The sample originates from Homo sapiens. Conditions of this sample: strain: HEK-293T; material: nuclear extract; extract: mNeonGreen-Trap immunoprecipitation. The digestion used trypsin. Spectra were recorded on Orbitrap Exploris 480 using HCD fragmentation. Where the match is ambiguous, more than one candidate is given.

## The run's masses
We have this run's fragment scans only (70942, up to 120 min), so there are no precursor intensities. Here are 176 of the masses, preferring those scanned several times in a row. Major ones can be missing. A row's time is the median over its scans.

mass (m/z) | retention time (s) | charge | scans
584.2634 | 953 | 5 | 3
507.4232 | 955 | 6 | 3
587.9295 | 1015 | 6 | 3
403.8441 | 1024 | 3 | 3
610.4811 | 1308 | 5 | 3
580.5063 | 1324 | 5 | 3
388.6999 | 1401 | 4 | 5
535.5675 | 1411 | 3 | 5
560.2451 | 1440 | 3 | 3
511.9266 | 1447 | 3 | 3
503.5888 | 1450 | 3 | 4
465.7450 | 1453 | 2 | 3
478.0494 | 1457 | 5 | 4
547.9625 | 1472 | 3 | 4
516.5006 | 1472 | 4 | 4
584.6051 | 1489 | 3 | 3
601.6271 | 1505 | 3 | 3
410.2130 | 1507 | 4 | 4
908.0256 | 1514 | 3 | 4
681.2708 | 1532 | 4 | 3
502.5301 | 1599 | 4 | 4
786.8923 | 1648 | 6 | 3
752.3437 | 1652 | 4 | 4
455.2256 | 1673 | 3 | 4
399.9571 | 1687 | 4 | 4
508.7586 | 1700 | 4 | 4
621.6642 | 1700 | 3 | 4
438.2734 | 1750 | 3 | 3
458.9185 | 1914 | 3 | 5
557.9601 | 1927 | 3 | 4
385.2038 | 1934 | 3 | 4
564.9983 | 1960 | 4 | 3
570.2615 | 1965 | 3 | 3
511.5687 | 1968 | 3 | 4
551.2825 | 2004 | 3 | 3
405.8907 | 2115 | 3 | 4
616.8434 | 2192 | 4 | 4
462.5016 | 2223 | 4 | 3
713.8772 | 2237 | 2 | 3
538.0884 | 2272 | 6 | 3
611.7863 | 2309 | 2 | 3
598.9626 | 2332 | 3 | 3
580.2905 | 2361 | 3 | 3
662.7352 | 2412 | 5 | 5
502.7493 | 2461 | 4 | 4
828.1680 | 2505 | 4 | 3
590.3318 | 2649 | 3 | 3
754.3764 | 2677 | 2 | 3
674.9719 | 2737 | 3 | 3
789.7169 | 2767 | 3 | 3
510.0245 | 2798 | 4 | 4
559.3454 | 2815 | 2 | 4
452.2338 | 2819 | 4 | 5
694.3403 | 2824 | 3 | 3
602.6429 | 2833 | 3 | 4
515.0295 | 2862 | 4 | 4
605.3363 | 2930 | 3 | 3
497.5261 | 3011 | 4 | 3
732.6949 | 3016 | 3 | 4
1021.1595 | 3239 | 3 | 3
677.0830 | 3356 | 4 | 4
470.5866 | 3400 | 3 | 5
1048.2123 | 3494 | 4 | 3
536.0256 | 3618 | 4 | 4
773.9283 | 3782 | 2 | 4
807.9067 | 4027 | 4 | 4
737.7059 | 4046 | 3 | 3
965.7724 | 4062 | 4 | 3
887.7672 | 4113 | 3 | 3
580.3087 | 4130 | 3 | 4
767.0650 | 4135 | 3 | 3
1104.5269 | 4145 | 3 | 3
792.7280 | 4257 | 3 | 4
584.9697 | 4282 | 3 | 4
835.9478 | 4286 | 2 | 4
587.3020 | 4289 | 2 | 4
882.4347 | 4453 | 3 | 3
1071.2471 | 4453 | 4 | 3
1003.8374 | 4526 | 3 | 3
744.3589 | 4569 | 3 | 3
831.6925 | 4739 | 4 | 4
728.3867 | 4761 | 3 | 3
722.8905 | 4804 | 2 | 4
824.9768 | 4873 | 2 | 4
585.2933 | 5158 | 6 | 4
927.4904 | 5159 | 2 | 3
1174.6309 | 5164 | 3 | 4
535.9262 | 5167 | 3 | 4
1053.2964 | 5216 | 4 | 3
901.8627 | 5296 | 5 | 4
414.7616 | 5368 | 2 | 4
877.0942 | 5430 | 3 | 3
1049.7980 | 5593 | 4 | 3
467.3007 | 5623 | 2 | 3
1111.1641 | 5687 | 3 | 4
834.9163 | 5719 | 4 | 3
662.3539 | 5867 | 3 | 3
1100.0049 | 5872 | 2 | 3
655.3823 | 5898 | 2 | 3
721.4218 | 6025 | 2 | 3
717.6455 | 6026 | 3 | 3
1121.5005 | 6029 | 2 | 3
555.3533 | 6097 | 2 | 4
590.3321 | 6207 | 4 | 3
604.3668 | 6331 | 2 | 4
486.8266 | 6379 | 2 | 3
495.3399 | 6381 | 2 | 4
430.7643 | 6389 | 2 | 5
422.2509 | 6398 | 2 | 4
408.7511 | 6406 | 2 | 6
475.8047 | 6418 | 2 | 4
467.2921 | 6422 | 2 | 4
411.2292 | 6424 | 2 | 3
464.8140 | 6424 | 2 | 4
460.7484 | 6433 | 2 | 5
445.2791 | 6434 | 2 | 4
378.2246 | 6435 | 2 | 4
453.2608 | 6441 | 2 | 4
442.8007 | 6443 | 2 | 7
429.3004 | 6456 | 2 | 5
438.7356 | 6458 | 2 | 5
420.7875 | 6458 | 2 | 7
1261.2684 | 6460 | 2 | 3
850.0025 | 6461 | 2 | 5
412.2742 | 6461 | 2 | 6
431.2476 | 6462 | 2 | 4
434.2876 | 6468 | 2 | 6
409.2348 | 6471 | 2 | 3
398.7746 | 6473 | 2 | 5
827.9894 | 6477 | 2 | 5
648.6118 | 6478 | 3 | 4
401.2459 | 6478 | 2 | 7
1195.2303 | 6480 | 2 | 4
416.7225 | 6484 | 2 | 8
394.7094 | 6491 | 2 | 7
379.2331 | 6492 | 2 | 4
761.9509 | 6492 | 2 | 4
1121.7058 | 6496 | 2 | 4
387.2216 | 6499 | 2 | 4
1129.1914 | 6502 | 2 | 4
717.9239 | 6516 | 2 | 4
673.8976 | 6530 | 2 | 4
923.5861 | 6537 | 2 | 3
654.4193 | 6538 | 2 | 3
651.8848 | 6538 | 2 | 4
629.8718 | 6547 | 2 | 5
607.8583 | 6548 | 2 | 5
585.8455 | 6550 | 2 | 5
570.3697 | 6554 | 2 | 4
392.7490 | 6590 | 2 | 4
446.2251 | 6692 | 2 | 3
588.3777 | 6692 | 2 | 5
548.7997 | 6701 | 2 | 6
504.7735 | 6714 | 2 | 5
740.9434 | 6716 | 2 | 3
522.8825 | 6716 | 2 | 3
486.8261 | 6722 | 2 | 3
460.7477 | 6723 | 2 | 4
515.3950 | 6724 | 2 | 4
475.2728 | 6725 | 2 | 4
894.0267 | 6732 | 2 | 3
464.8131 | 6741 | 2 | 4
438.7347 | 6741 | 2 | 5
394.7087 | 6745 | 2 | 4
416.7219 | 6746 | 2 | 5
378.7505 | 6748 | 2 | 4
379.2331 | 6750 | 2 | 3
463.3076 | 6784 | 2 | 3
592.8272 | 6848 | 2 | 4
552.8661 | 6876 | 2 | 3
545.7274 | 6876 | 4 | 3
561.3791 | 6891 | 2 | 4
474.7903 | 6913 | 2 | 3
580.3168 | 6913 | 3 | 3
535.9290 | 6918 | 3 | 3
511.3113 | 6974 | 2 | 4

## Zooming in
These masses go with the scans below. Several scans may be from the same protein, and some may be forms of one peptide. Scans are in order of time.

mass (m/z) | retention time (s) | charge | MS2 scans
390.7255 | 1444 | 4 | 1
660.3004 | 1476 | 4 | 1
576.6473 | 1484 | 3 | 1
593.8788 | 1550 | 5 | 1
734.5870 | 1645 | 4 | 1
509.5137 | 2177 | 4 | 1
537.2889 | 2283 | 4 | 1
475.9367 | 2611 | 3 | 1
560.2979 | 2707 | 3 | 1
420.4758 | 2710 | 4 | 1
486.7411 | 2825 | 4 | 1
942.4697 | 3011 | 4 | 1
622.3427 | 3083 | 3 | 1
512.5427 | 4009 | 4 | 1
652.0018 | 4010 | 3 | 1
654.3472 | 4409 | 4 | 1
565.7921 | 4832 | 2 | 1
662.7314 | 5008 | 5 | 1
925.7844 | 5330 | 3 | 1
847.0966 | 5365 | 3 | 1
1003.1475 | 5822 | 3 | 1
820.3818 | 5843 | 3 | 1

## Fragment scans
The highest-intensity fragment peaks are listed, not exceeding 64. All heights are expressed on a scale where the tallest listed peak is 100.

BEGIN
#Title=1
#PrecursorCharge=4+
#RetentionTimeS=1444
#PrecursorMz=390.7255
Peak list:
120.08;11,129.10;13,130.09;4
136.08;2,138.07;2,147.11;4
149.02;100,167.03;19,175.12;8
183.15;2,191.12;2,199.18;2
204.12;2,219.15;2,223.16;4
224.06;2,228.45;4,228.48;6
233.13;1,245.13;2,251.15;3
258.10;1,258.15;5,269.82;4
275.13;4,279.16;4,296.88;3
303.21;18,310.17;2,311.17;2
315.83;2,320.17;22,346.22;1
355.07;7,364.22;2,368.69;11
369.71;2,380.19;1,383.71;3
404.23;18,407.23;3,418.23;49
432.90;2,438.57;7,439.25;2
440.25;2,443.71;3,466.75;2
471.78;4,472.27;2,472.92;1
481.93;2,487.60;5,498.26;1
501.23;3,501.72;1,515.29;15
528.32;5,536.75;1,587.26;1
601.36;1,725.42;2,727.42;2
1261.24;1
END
Assignment: RRPNDPVPIPDKR
Reliability: 0.99
Peak assignments: 418.23: b7++, 320.17: b5++, 303.21: y2, 515.29: y4, 368.69: b6++, 175.12: y1, 258.15: y4++, 279.16: b7+++, 466.75: b8++, 311.17: b5-H2O++, 725.42: y6, 498.26: y4-NH3

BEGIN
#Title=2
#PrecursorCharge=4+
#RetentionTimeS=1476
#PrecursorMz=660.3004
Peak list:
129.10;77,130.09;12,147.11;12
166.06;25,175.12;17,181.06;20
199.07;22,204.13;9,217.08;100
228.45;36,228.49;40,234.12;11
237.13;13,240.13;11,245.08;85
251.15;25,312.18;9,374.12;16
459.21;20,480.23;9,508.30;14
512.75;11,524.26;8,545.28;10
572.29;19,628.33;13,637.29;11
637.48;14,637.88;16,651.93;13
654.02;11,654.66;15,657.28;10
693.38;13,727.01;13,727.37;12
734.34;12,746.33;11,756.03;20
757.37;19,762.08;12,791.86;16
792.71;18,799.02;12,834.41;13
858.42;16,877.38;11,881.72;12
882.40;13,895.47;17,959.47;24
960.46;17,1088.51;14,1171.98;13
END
Assignment: DEESSEGTHHAKEIETTGQIM(+15.99)HR
Reliability: 0.99
Peak assignments: 217.08: a2, 245.08: b2, 959.47: y8, 459.21: y3, 757.37: y6, 572.29: y4, 175.12: y1, 895.47: y8-CH4SO, 374.12: b3, 858.42: y7, 654.66: y17+++, 508.30: y4-CH4SO, 1088.51: y9, 693.38: y6-CH4SO, 234.12: y5+++, 312.18: y2

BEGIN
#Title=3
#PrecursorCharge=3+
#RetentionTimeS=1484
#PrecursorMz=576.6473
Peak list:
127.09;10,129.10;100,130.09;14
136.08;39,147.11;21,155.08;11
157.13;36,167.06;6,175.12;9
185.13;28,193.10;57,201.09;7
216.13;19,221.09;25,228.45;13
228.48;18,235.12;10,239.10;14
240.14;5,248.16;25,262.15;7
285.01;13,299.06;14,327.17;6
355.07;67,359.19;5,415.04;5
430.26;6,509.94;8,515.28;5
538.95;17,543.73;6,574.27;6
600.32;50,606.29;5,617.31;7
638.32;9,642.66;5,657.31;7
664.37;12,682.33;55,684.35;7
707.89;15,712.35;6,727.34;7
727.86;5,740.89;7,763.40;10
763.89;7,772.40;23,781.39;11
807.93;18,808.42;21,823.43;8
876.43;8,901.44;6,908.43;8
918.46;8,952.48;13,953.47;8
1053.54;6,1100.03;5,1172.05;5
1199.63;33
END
Assignment: LAESKPNENRLVETK
Reliability: 0.99
Peak assignments: 129.10: y1-H2O, 600.32: y10++, 157.13: a2, 1199.63: y10, 185.13: b2, 248.16: y2, 772.40: y13++, 147.11: y1, 807.93: y14++, 538.95: y14+++, 707.89: y12++, 130.09: y1-NH3, 664.37: y11++, 763.40: y13-H2O++, 740.89: b13++, 763.89: y13-NH3++, 430.26: y7++, 359.19: y3-H2O, 515.28: y13+++

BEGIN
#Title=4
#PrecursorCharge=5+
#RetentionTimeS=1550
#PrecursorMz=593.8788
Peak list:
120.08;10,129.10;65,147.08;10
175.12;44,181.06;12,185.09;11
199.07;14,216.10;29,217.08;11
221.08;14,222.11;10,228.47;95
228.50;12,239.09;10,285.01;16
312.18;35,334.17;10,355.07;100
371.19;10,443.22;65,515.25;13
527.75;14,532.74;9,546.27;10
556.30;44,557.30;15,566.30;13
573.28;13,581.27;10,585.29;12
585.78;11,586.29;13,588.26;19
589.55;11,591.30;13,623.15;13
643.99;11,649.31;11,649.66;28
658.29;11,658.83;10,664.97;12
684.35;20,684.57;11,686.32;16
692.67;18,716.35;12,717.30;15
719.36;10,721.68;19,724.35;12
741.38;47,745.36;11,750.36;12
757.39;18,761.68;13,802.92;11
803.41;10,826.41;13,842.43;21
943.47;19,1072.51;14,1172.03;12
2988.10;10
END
Assignment: SQKDEESSEGTHHAKEIETTGQIMHR
Reliability: 0.99
Peak assignments: 443.22: y3, 741.38: y6, 175.12: y1, 556.30: y4, 312.18: y2, 216.10: b2, 842.43: y7, 684.35: y5, 588.26: b5, 943.47: y8, 757.39: y13++, 717.30: b6, 199.07: b2-NH3, 1072.51: y9, 724.35: y6-NH3, 750.36: y20+++, 649.31: y11-NH3++, 371.19: y6++, 334.17: y5-NH3++, 222.11: y3++

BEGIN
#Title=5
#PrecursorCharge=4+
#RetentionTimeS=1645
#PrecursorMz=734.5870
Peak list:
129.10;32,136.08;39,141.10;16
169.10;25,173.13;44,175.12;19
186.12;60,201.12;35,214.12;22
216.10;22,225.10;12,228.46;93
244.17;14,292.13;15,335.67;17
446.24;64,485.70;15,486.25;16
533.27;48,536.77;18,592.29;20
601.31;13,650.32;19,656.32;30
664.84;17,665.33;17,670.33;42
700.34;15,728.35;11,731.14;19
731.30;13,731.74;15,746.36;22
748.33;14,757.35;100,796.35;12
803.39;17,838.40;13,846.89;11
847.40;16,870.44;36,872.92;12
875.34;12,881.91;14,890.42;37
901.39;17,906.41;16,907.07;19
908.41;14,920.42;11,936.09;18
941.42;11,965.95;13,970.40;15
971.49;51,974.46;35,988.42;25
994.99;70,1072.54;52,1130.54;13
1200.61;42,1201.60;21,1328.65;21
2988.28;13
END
Assignment: LSQNSM(+15.99)HSSPASSNYQQTTISHSPSSR
Reliability: 0.99
Peak assignments: 757.35: y7, 446.24: y4, 1072.54: y10, 971.49: y9, 533.27: y5, 173.13: a2, 670.33: y6, 1200.61: y11, 136.08: Imm-Y, 890.42: y16++, 870.44: y8, 974.46: y18++, 201.12: b2, 656.32: y12-NH3++, 988.42: b9, 169.10: internal PA, 746.36: y13++, 216.10: internal SQ, 1328.65: y12, 592.29: y11-NH3++, 175.12: y1, 536.77: y10++, 803.39: y14++, 664.84: y12++, 335.67: y6++, 901.39: b8, 486.25: y9++, 141.10: internal PA-CO, 970.40: b9-H2O, 485.70: b9-H2O++, 292.13: internal YQ, 881.91: y16-NH3++, 965.95: y18-NH3++, 838.40: y15-NH3++, 796.35: b7-H2O, 225.10: internal HS, 941.42: y26+++, 846.89: y15++

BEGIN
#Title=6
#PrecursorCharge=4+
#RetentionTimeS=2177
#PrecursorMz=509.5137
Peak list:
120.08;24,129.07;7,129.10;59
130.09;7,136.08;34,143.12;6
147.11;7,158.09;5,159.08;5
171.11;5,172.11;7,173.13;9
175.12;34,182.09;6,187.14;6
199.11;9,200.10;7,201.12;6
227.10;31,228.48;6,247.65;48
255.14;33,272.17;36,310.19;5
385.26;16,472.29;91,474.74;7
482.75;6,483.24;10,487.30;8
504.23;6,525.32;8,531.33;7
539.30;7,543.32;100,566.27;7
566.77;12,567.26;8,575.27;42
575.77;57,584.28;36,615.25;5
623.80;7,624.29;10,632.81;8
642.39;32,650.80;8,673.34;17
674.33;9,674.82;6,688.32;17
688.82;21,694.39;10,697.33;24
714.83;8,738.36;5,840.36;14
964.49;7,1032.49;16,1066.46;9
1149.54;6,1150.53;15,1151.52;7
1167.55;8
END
Assignment: QAKPQHFQSDPEVASLPR
Reliability: 0.99
Peak assignments: 543.32: y5, 472.29: y4, 575.77: b10-NH3++, 575.27: b10-H2O++, 272.17: y2, 584.28: b10++, 175.12: y1, 255.14: y2-NH3, 642.39: y6, 227.10: internal PE, 697.33: b12++, 120.08: Imm-F, 688.82: b12-NH3++, 688.32: b12-H2O++, 673.34: y12++, 385.26: y3, 1150.53: b10-NH3, 624.29: b11-NH3++, 173.13: internal SL-CO, 199.11: internal PE-CO, 632.81: b11++, 525.32: y5-H2O, 1167.55: b10, 474.74: b8-NH3++, 623.80: b11-H2O++, 200.10: b2, 172.11: a2, 182.09: b2-H2O, 1149.54: b10-H2O, 143.12: internal VA-CO, 201.12: internal SL, 158.09: y1-NH3, 171.11: internal VA, 159.08: internal AS, 310.19: b3-H2O

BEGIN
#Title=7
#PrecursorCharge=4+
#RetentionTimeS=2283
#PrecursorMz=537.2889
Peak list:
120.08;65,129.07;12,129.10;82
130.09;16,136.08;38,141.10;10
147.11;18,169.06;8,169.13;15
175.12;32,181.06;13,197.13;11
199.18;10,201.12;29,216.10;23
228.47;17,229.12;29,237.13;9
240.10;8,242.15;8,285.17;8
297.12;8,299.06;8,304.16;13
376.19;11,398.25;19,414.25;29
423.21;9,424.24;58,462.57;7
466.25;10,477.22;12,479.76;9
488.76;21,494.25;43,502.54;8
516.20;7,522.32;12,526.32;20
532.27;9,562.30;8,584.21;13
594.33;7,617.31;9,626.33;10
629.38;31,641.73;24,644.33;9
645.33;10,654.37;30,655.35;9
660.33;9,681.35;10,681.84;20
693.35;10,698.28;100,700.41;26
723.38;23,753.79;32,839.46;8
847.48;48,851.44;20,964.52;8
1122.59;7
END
Assignment: RQLQQLQEGTLQEYQKR
Reliability: 0.99
Peak assignments: 136.08: Imm-Y, 175.12: y1, 654.37: b5, 414.25: y3-NH3, 723.38: y5, 681.84: y11-NH3++, 851.44: y6, 398.25: b3, 466.25: y15++++, 681.35: y11-H2O++, 626.33: y10++, 617.31: y10-H2O++, 285.17: b2, 964.52: y7, 1122.59: y9, 594.33: y4

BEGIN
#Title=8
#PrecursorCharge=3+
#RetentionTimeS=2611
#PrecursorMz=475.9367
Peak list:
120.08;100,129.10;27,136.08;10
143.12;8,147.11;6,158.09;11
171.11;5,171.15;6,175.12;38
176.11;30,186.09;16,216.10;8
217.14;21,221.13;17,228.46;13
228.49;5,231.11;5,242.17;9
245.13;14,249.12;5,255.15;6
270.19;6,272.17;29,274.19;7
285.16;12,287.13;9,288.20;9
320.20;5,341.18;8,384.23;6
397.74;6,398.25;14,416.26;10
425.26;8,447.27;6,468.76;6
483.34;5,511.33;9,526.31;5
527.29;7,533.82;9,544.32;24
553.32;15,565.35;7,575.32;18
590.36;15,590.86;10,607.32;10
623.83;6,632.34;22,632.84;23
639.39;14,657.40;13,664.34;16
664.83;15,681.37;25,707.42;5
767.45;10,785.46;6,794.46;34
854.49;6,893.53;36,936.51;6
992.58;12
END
Assignment: FTNAVVLQQHIR
Reliability: 0.99
Peak assignments: 120.08: Imm-F, 175.12: y1, 893.53: y7, 794.46: y6, 681.37: y5, 632.34: b6, 221.13: a2, 664.34: y5-NH3, 553.32: y4, 285.16: internal NAV, 158.09: y1-NH3, 287.13: internal TNA, 288.20: y2, 425.26: y3, 397.74: y6++, 384.23: internal NAVV, 447.27: y7++, 231.11: b2-H2O, 249.12: b2
Probable second peptide in the scan: LRQLQQLQQLR (3+), giving 398.25: b3, 416.26: y3, 511.33: b4, 544.32: y4, 639.39: b5, 657.40: y5, 767.45: b6, 785.46: y6

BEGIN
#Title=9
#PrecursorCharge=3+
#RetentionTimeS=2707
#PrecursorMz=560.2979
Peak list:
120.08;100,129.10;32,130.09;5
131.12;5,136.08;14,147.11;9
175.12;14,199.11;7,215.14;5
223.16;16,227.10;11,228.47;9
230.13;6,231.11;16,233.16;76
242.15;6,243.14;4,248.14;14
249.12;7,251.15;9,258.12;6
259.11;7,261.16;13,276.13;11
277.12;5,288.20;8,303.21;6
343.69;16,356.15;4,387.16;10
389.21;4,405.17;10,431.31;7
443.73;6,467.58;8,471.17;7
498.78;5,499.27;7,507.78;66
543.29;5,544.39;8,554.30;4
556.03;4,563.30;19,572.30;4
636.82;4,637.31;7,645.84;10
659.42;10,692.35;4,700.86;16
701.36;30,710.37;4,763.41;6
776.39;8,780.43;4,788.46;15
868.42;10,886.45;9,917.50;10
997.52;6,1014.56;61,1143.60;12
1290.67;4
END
Assignment: FIQFEPEEDIKRK
Reliability: 0.99
Peak assignments: 120.08: Imm-F, 233.16: a2, 507.78: y8++, 1014.56: y8, 129.10: y1-H2O, 701.36: y11-NH3++, 563.30: y9-H2O++, 700.86: y11-H2O++, 788.46: y6, 248.14: internal QF-CO, 261.16: b2, 1143.60: y9, 276.13: internal QF, 227.10: internal EP, 387.16: internal QFE-H2O, 659.42: y5, 645.84: y10++, 405.17: internal QFE, 917.50: y7, 147.11: y1, 544.39: y4, 431.31: y3, 199.11: internal EP-CO, 249.12: internal FE-CO, 471.17: internal PEED, 499.27: y8-NH3++, 259.11: internal FE-H2O, 303.21: y2, 997.52: y8-NH3, 242.15: internal IQ, 130.09: y1-NH3, 498.78: y8-H2O++, 277.12: internal FE, 389.21: b3, 572.30: y9++, 1290.67: y10, 554.30: precursor-H2O+++

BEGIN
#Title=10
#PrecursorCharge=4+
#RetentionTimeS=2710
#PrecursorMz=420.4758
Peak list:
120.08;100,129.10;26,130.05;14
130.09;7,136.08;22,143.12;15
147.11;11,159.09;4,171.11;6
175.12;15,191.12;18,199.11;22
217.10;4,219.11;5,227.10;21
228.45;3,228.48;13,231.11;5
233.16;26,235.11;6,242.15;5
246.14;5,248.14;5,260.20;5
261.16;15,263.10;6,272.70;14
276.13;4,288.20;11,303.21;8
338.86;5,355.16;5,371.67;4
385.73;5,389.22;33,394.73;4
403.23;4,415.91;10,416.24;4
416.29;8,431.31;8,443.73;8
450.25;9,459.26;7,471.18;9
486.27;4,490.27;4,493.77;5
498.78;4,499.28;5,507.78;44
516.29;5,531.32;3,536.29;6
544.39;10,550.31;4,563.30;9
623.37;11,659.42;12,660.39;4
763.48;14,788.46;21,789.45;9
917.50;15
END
Same neutral mass as scan 9, at another charge and at about the same time. The peaks in common include that scan's y1, y2, y3, y4, y5, y6, y7 and y8++.
Assignment: FIQFEPEEDIKRK
Reliability: 0.99
Peak assignments: 120.08: Imm-F, 507.78: y8++, 389.22: b3, 233.16: a2, 129.10: y1-H2O, 199.11: internal EP-CO, 788.46: y6, 227.10: internal EP, 261.16: b2, 917.50: y7, 272.70: y4++, 659.42: y5, 147.11: y1, 544.39: y4, 450.25: y7-H2O++, 471.18: internal PEED, 563.30: y9-H2O++, 431.31: y3, 303.21: y2, 459.26: y7++, 130.09: y1-NH3, 536.29: b4, 338.86: y8+++, 242.15: internal IQ, 248.14: internal QF-CO, 385.73: y6-H2O++, 499.28: y8-H2O++ isotope, 394.73: y6++, 498.78: y8-H2O++, 276.13: internal QF

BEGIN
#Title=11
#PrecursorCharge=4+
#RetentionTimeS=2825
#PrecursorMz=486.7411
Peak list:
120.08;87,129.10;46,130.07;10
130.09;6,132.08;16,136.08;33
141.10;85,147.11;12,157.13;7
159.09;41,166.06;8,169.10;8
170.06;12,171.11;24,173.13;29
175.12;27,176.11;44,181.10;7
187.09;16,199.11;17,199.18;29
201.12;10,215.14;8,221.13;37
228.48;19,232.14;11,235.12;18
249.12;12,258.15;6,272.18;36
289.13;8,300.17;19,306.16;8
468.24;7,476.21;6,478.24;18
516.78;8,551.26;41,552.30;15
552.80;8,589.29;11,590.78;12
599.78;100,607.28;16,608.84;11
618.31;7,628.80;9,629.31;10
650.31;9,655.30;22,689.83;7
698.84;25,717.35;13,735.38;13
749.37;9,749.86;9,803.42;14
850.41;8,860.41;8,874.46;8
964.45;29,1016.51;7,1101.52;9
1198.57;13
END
Assignment: LWFTPTPHNDKEAMTR
Reliability: 0.98
Peak assignments: 599.78: y10++, 120.08: Imm-F, 551.26: y9++, 159.09: Imm-W, 221.13: internal FT-CO, 272.18: a2, 964.45: y8, 175.12: y1, 698.84: y12++, 171.11: internal TP-CO, 300.17: b2, 235.12: internal PH, 478.24: y4, 199.11: internal TP, 607.28: y5, 1198.57: y10, 735.38: y6, 590.78: y10-H2O++, 249.12: internal FT, 650.31: y11++, 1101.52: y9, 850.41: y7, 689.83: y12-H2O++, 181.10: internal TP-H2O, 258.15: y2-H2O

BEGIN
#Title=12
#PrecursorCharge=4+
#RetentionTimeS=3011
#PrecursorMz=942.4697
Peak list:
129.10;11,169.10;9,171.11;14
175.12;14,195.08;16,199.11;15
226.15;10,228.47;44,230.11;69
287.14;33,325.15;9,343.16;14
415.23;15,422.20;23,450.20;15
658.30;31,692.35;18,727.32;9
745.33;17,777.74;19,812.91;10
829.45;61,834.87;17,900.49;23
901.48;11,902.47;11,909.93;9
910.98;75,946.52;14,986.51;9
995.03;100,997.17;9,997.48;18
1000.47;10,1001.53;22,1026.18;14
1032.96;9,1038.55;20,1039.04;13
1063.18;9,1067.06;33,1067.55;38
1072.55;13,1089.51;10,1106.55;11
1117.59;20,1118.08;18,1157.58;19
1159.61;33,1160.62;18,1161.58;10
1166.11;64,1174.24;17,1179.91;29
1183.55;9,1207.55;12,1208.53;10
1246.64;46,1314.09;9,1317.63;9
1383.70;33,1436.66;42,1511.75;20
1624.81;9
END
Assignment: TQGYLESPKESSEPTGSPAPVIQHSSATAPSNGLSVR
Reliability: 0.99
Peak assignments: 995.03: y20++, 910.98: y18++, 230.11: b2, 1166.11: y24++, 829.45: y8, 1246.64: y13, 1436.66: b13, 1159.61: y12, 1383.70: y14, 287.14: b3, 1067.06: y22++, 658.30: internal PKESSE, 1179.91: y35+++, 900.49: y9, 422.20: a4, 1001.53: y10, 1511.75: y15, 1117.59: y23++, 1038.55: y21++, 777.74: y24+++, 1157.58: y24-NH3++, 692.35: y14++, 450.20: b4, 199.11: internal PT, 415.23: y8++, 946.52: y19++, 343.16: internal PTGS, 171.11: internal GL, 175.12: y1, 1072.55: y11, 902.47: y18-NH3++, 1106.55: y33+++, 226.15: internal PK, 812.91: y16++, 1624.81: y16, 986.51: b9-H2O, 1317.63: y27++, 169.10: internal PA

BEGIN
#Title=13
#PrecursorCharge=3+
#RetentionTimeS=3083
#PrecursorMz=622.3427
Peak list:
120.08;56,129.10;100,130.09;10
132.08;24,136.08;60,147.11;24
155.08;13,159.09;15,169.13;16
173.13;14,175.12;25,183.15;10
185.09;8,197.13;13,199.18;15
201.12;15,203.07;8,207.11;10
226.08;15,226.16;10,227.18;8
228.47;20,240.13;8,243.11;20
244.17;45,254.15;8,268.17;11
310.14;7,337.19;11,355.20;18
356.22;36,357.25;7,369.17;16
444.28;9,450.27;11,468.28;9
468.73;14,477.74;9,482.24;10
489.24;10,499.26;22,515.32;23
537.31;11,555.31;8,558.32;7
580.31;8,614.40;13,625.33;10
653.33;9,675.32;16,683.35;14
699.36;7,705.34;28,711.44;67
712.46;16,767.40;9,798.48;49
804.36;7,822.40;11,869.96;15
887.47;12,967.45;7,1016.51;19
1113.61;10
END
Assignment: NQKQPGVDSLSPVASLPK
Reliability: 0.99
Peak assignments: 129.10: y1-H2O, 711.44: y7, 798.48: y8, 244.17: y2, 356.22: y7++, 147.11: y1, 515.32: y5, 499.26: b4, 243.11: b2, 355.20: internal SPVA, 369.17: internal PGVD, 226.08: b2-NH3, 468.73: b9-H2O++, 268.17: internal PVA, 482.24: b4-NH3, 130.09: y1-NH3, 1113.61: y11, 226.16: y2-H2O, 468.28: internal PVASL, 653.33: b6, 444.28: y4, 477.74: b9++, 254.15: internal PGV, 357.25: y3

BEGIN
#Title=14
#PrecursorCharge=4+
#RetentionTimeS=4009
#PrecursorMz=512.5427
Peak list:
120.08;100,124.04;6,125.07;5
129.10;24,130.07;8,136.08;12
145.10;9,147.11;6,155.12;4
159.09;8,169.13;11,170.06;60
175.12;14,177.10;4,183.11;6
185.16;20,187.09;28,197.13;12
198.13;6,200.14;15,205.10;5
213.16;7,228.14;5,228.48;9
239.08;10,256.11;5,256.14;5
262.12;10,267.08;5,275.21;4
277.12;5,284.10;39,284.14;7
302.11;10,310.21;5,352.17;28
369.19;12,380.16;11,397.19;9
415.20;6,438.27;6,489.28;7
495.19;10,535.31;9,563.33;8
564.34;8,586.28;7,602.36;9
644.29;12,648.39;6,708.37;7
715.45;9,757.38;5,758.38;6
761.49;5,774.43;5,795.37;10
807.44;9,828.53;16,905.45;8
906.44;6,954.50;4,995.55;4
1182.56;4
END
Assignment: LVPWVDTIKESDIIYKK
Reliability: 0.90
Peak assignments: 129.10: y1-H2O, 185.16: a2, 136.08: Imm-Y, 159.09: Imm-W, 213.16: b2, 438.27: y3, 147.11: y1, 310.21: b3, 275.21: y2, 995.55: y8

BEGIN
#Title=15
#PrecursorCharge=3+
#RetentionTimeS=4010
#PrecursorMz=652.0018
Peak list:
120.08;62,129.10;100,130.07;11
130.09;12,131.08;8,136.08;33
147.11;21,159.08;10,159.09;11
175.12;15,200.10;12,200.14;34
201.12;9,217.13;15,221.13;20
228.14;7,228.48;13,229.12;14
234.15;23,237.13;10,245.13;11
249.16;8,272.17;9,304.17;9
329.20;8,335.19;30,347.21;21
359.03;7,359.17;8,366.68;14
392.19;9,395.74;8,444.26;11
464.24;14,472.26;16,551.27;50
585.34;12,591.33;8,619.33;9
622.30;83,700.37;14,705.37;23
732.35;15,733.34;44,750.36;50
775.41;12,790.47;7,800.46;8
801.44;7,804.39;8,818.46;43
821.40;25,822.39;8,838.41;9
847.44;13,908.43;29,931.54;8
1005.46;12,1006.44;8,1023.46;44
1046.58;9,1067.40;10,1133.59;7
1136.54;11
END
Assignment: AKFPFGGLLDSAQASETSK
Reliability: 0.99
Peak assignments: 129.10: y1-H2O, 622.30: y6, 120.08: Imm-F, 551.27: y5, 750.36: y7, 1023.46: y10, 733.34: y7-NH3, 818.46: b8, 200.14: b2, 335.19: y3, 908.43: y9, 821.40: y8, 705.37: b7, 234.15: y2, 347.21: b3, 147.11: y1, 472.26: internal PFGGL, 732.35: y7-H2O, 217.13: internal FP-CO, 366.68: y7-H2O++, 464.24: y4, 229.12: internal LD, 200.10: internal AQ, 585.34: internal PFGGLL, 130.09: y1-NH3, 1136.54: y11, 444.26: b4, 245.13: internal FP, 159.09: y3-H2O++, 159.08: internal SA, 1046.58: b10, 201.12: internal LD-CO, 359.17: internal PFGG, 591.33: b5, 1006.44: y10-NH3, 931.54: b9, 329.20: b3-H2O, 131.08: internal SA-CO, 1133.59: b11, 228.14: internal GGL, 801.44: b8-NH3

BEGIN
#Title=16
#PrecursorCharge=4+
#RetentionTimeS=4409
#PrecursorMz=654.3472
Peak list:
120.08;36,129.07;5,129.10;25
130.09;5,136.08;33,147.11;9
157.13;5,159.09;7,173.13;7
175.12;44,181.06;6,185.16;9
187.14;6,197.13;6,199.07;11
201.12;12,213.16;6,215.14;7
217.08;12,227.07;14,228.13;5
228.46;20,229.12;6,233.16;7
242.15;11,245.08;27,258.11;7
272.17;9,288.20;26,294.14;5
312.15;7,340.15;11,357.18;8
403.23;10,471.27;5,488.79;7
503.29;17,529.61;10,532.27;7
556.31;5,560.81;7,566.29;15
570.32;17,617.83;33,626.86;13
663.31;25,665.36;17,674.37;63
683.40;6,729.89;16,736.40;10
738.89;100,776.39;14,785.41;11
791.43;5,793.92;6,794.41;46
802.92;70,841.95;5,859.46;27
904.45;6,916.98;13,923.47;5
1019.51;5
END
Assignment: RKPAPAQLNYLLTDEQIMEDLR
Reliability: 0.99
Peak assignments: 175.12: y1, 136.08: Imm-Y, 288.20: y2, 663.31: y5, 570.32: b10++, 776.39: y6, 626.86: b11++, 403.23: y3, 488.79: b9++, 532.27: y4, 683.40: b12++, 904.45: y7, 791.43: b14++

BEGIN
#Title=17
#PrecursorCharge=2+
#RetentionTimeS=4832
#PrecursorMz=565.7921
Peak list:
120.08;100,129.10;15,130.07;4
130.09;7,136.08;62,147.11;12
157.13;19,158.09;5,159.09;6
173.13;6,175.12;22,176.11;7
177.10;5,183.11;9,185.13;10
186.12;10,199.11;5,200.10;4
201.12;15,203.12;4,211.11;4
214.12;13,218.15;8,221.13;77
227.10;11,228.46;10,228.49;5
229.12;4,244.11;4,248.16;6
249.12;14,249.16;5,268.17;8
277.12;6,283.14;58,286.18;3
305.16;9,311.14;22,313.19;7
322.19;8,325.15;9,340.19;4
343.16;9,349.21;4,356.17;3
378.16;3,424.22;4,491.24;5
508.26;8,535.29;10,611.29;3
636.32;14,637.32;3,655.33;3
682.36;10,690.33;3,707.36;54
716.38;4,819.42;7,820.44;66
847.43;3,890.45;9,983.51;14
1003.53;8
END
Assignment: FYIAQWFR
Reliability: 0.99
Peak assignments: 120.08: Imm-F, 820.44: y6, 136.08: Imm-Y, 283.14: a2, 707.36: y5, 175.12: y1, 311.14: b2, 157.13: internal IA-CO, 983.51: y7, 636.32: y4, 185.13: internal IA, 305.16: y2-NH3, 322.19: y2, 508.26: y3, 313.19: internal IAQ, 159.09: Imm-W, 491.24: y3-NH3, 158.09: y1-NH3, 424.22: b3, 200.10: internal AQ, 690.33: y5-NH3

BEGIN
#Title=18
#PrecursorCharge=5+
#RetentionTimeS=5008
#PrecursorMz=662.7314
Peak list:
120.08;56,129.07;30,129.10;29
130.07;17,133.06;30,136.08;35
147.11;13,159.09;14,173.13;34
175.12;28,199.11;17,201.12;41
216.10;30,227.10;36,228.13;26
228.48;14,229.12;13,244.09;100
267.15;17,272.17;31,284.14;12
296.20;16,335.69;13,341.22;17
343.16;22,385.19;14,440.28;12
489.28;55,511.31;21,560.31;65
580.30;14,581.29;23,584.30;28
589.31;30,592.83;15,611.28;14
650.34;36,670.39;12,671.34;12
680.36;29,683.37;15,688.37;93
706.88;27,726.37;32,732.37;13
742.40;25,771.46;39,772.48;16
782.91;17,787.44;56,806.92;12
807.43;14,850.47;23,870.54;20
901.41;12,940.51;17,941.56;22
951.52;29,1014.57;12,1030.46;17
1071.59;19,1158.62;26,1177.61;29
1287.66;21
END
Assignment: ISILEKPFEYNECMEALDNEAVFIAHKR
Reliability: 0.90
Peak assignments: 120.08: Imm-F, 201.12: b2, 771.46: y6, 650.34: y11++, 136.08: Imm-Y, 173.13: a2, 175.12: y1, 706.88: y12++, 742.40: y13++, 941.56: y8, 343.16: internal LDN, 511.31: y4, 870.54: y7, 296.20: b3-H2O, 592.83: y10++, 732.37: b12++, 440.28: y3, 806.92: y14++

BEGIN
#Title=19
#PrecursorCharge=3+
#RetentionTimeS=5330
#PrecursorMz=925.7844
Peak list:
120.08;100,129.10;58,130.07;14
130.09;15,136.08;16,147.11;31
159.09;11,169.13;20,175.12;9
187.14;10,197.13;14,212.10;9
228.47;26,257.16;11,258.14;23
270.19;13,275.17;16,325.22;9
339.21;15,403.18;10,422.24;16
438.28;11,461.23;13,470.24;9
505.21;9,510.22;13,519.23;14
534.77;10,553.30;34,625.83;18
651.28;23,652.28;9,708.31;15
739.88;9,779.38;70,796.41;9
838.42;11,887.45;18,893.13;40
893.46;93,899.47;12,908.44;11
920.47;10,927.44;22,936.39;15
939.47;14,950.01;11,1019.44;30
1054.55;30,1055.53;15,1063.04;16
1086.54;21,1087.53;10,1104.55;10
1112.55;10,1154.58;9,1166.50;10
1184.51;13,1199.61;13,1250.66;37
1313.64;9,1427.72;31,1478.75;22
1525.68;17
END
Assignment: RLS(+79.97)VDGPMTFLGGNPVKFPEMFQK
Reliability: 0.98
Peak assignments: 120.08: Imm-F, 893.46: precursor-H3PO4+++ isotope, 779.38: y6, 129.10: y1-H2O, 893.13: precursor-H3PO4+++, 1250.66: y10, 553.30: b5-H3PO4, 1427.72: b14-H3PO4, 147.11: y1, 1054.55: y8, 1019.44: b9-H2O, 651.28: b5, 258.14: y2-NH3, 1478.75: y13, 1086.54: b10-H3PO4, 169.13: internal PV-CO, 625.83: y10++, 1525.68: b14, 422.24: y3, 1063.04: y19++, 275.17: y2, 936.39: b8, 708.31: b6, 130.09: y1-NH3, 339.21: b3-H3PO4, 939.47: b9-H3PO4, 519.23: b9++, 197.13: internal PV, 1184.51: b10, 1199.61: b11-H3PO4, 510.22: b9-H2O++, 270.19: b2, 838.42: b8-H3PO4, 438.28: b4-H3PO4, 908.44: y7-H2O, 950.01: b18-H3PO4++, 257.16: y2-H2O, 403.18: b7++, 920.47: y16++, 1166.50: b10-H2O, 212.10: internal NP, 739.88: y13++, 796.41: y14++, 470.24: b9-H3PO4++, 325.22: internal PVK, 505.21: internal FPEM

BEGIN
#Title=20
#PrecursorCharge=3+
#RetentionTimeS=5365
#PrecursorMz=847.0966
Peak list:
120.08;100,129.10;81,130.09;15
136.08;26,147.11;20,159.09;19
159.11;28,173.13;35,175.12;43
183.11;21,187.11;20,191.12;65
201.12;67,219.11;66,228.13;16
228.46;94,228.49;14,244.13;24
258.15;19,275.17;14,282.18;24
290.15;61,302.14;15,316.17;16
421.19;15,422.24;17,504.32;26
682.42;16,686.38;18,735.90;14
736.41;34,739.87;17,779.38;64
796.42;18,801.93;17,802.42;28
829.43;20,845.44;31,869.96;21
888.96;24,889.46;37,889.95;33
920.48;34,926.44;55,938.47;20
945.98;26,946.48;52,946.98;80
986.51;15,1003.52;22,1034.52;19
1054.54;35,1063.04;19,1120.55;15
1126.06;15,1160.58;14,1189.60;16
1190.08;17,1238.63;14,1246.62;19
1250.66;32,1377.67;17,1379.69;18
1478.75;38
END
Against scan 19, the neutral mass is about 236.06 Da lighter. The peaks in common include scan 19's y6, y8, y10, y13, y13++, y14++, y16++ and y19++.
Assignment: LSVDGPMTFLGGNPVKFPEMFQK
Reliability: 0.99
Peak assignments: 120.08: Imm-F, 129.10: y1-H2O, 201.12: b2, 779.38: y6, 926.44: y7, 1478.75: y13, 173.13: a2, 1054.54: y8, 920.48: y16++, 1250.66: y10, 282.18: b3-H2O, 183.11: b2-H2O, 869.96: y15++, 147.11: y1, 258.15: y2-NH3, 1063.04: y19++, 1034.52: y18++, 796.42: y14++, 422.24: y3, 739.87: y13++, 228.13: internal LGG, 130.09: y1-NH3, 1120.55: y20++, 302.14: internal SVD, 275.17: y2

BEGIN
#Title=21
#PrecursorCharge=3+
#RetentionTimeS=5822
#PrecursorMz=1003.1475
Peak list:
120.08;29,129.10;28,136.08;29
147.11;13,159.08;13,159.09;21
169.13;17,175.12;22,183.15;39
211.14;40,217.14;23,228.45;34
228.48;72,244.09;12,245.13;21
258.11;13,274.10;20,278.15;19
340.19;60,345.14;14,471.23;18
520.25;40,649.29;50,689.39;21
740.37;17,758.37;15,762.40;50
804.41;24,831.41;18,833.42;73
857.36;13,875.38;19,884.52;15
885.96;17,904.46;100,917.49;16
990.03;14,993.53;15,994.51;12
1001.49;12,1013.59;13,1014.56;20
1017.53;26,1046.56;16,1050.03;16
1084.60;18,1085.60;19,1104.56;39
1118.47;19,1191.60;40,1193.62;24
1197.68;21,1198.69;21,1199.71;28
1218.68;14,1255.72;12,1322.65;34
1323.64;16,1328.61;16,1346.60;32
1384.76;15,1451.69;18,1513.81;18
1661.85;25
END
Assignment: SADASQDSLSSSPLPLEMSSIAALENQMK
Reliability: 0.99
Peak assignments: 904.46: y8, 833.42: y7, 340.19: internal PLE, 649.29: y5, 762.40: y6, 1191.60: y11, 520.25: y4, 211.14: internal PL, 183.15: internal PL-CO, 1104.56: y10, 1322.65: y12, 1346.60: b14, 129.10: y1-H2O, 1017.53: y9, 1661.85: y15, 274.10: b3, 875.38: b9, 278.15: y2, 1118.47: b12-H2O, 471.23: internal PLEM, 831.41: y15++, 1451.69: y13, 1323.64: y25-NH3++, 1328.61: b14-H2O, 345.14: b4, 258.11: internal ADA, 159.08: b2, 857.36: b9-H2O, 147.11: y1, 244.09: internal QD

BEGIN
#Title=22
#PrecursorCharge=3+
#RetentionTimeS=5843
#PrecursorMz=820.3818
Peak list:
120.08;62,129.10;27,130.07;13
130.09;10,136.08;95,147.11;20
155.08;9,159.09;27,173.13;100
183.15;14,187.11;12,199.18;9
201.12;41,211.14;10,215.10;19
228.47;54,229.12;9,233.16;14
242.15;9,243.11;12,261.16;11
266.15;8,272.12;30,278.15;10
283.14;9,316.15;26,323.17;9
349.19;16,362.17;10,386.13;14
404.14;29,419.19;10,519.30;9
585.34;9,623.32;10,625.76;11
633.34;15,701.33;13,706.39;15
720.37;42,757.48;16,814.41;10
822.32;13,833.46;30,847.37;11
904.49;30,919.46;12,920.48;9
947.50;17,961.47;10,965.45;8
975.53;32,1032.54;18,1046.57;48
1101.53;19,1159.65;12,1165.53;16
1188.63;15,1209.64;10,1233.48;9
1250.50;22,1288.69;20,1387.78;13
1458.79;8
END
Assignment: SGSGDPSSFWNQYAAALSNGLAMK
Reliability: 0.99
Peak assignments: 173.13: internal LS-CO, 136.08: Imm-Y, 120.08: Imm-F, 1046.57: y11, 720.37: y7, 201.12: internal LS, 975.53: y10, 833.46: y8, 904.49: y9, 404.14: b5, 159.09: Imm-W, 129.10: y1-H2O, 1250.50: b12, 147.11: y1, 349.19: y3, 633.34: y6, 386.13: b5-H2O, 243.11: internal NQ, 278.15: y2, 130.09: y1-NH3, 1209.64: y12, 519.30: y5, 1233.48: b12-NH3, 242.15: internal GLA
Probable second peptide in the scan: DGVFLYFEDNAGVIVNNKGEMK (3+), giving 272.12: b3, 419.19: b4, 919.46: y8, 1032.54: y9, 1188.63: y11

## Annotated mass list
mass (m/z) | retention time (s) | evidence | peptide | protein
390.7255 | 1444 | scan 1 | RRPNDPVPIPDKR | SUDS3
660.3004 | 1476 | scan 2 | DEESSEGTHHAKEIETTGQIM(+15.99)HR | NIPBL
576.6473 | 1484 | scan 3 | LAESKPNENRLVETK | NIPBL
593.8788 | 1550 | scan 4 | SQKDEESSEGTHHAKEIETTGQIMHR | NIPBL
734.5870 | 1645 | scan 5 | LSQNSM(+15.99)HSSPASSNYQQTTISHSPSSR | NIPBL
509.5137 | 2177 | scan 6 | QAKPQHFQSDPEVASLPR | SALL1
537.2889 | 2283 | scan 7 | RQLQQLQEGTLQEYQKR | SUDS3
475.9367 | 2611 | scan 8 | FTNAVVLQQHIR | SALL1 (or a close relative)
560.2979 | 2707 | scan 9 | FIQFEPEEDIKRK | UFSP2
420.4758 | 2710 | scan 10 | FIQFEPEEDIKRK | UFSP2
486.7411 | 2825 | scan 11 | LWFTPTPHNDKEAMTR | NIPBL
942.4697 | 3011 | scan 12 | TQGYLESPKESSEPTGSPAPVIQHSSATAPSNGLSVR | ATF7
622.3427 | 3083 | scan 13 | NQKQPGVDSLSPVASLPK | ZMYM2
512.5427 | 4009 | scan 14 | LVPWVDTIKESDIIYKK | NIPBL
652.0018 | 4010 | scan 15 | AKFPFGGLLDSAQASETSK | SALL1
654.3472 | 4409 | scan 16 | RKPAPAQLNYLLTDEQIMEDLR | SUDS3
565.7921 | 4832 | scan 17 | FYIAQWFR | NIPBL
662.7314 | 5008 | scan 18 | ISILEKPFEYNECMEALDNEAVFIAHKR | RBAK
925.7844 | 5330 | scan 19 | RLS(+79.97)VDGPMTFLGGNPVKFPEMFQK | SALL1
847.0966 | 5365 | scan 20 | LSVDGPMTFLGGNPVKFPEMFQK | SALL1
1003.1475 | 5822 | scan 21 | SADASQDSLSSSPLPLEMSSIAALENQMK | SALL1
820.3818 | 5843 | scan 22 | SGSGDPSSFWNQYAAALSNGLAMK | SALL1

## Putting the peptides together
- Scans 1, 7 and 16: 3 peptides of Sin3 histone deacetylase corepressor complex component SDS3 (SUDS3, Q9H7L9). These scans cover residues 82-98 and 187-221 of its 328 residues.
- Scans 2, 3, 4, 5, 11, 14 and 17: 7 peptides of Nipped-B-like protein (NIPBL, Q6KC79). These scans cover residues 128-154, 620-634, 1675-1682, 1694-1719, 1913-1928 and 2759-2775 of its 2804 residues.
- Scans 6, 8, 15, 19, 20, 21 and 22: 7 peptides of Sal-like protein 1 (SALL1, Q9NSC2). These scans cover residues 6-23, 672-690, 775-786, 843-871, 1196-1219 and 1225-1248 of its 1324 residues. 1 of the peptides could also come from a close relative.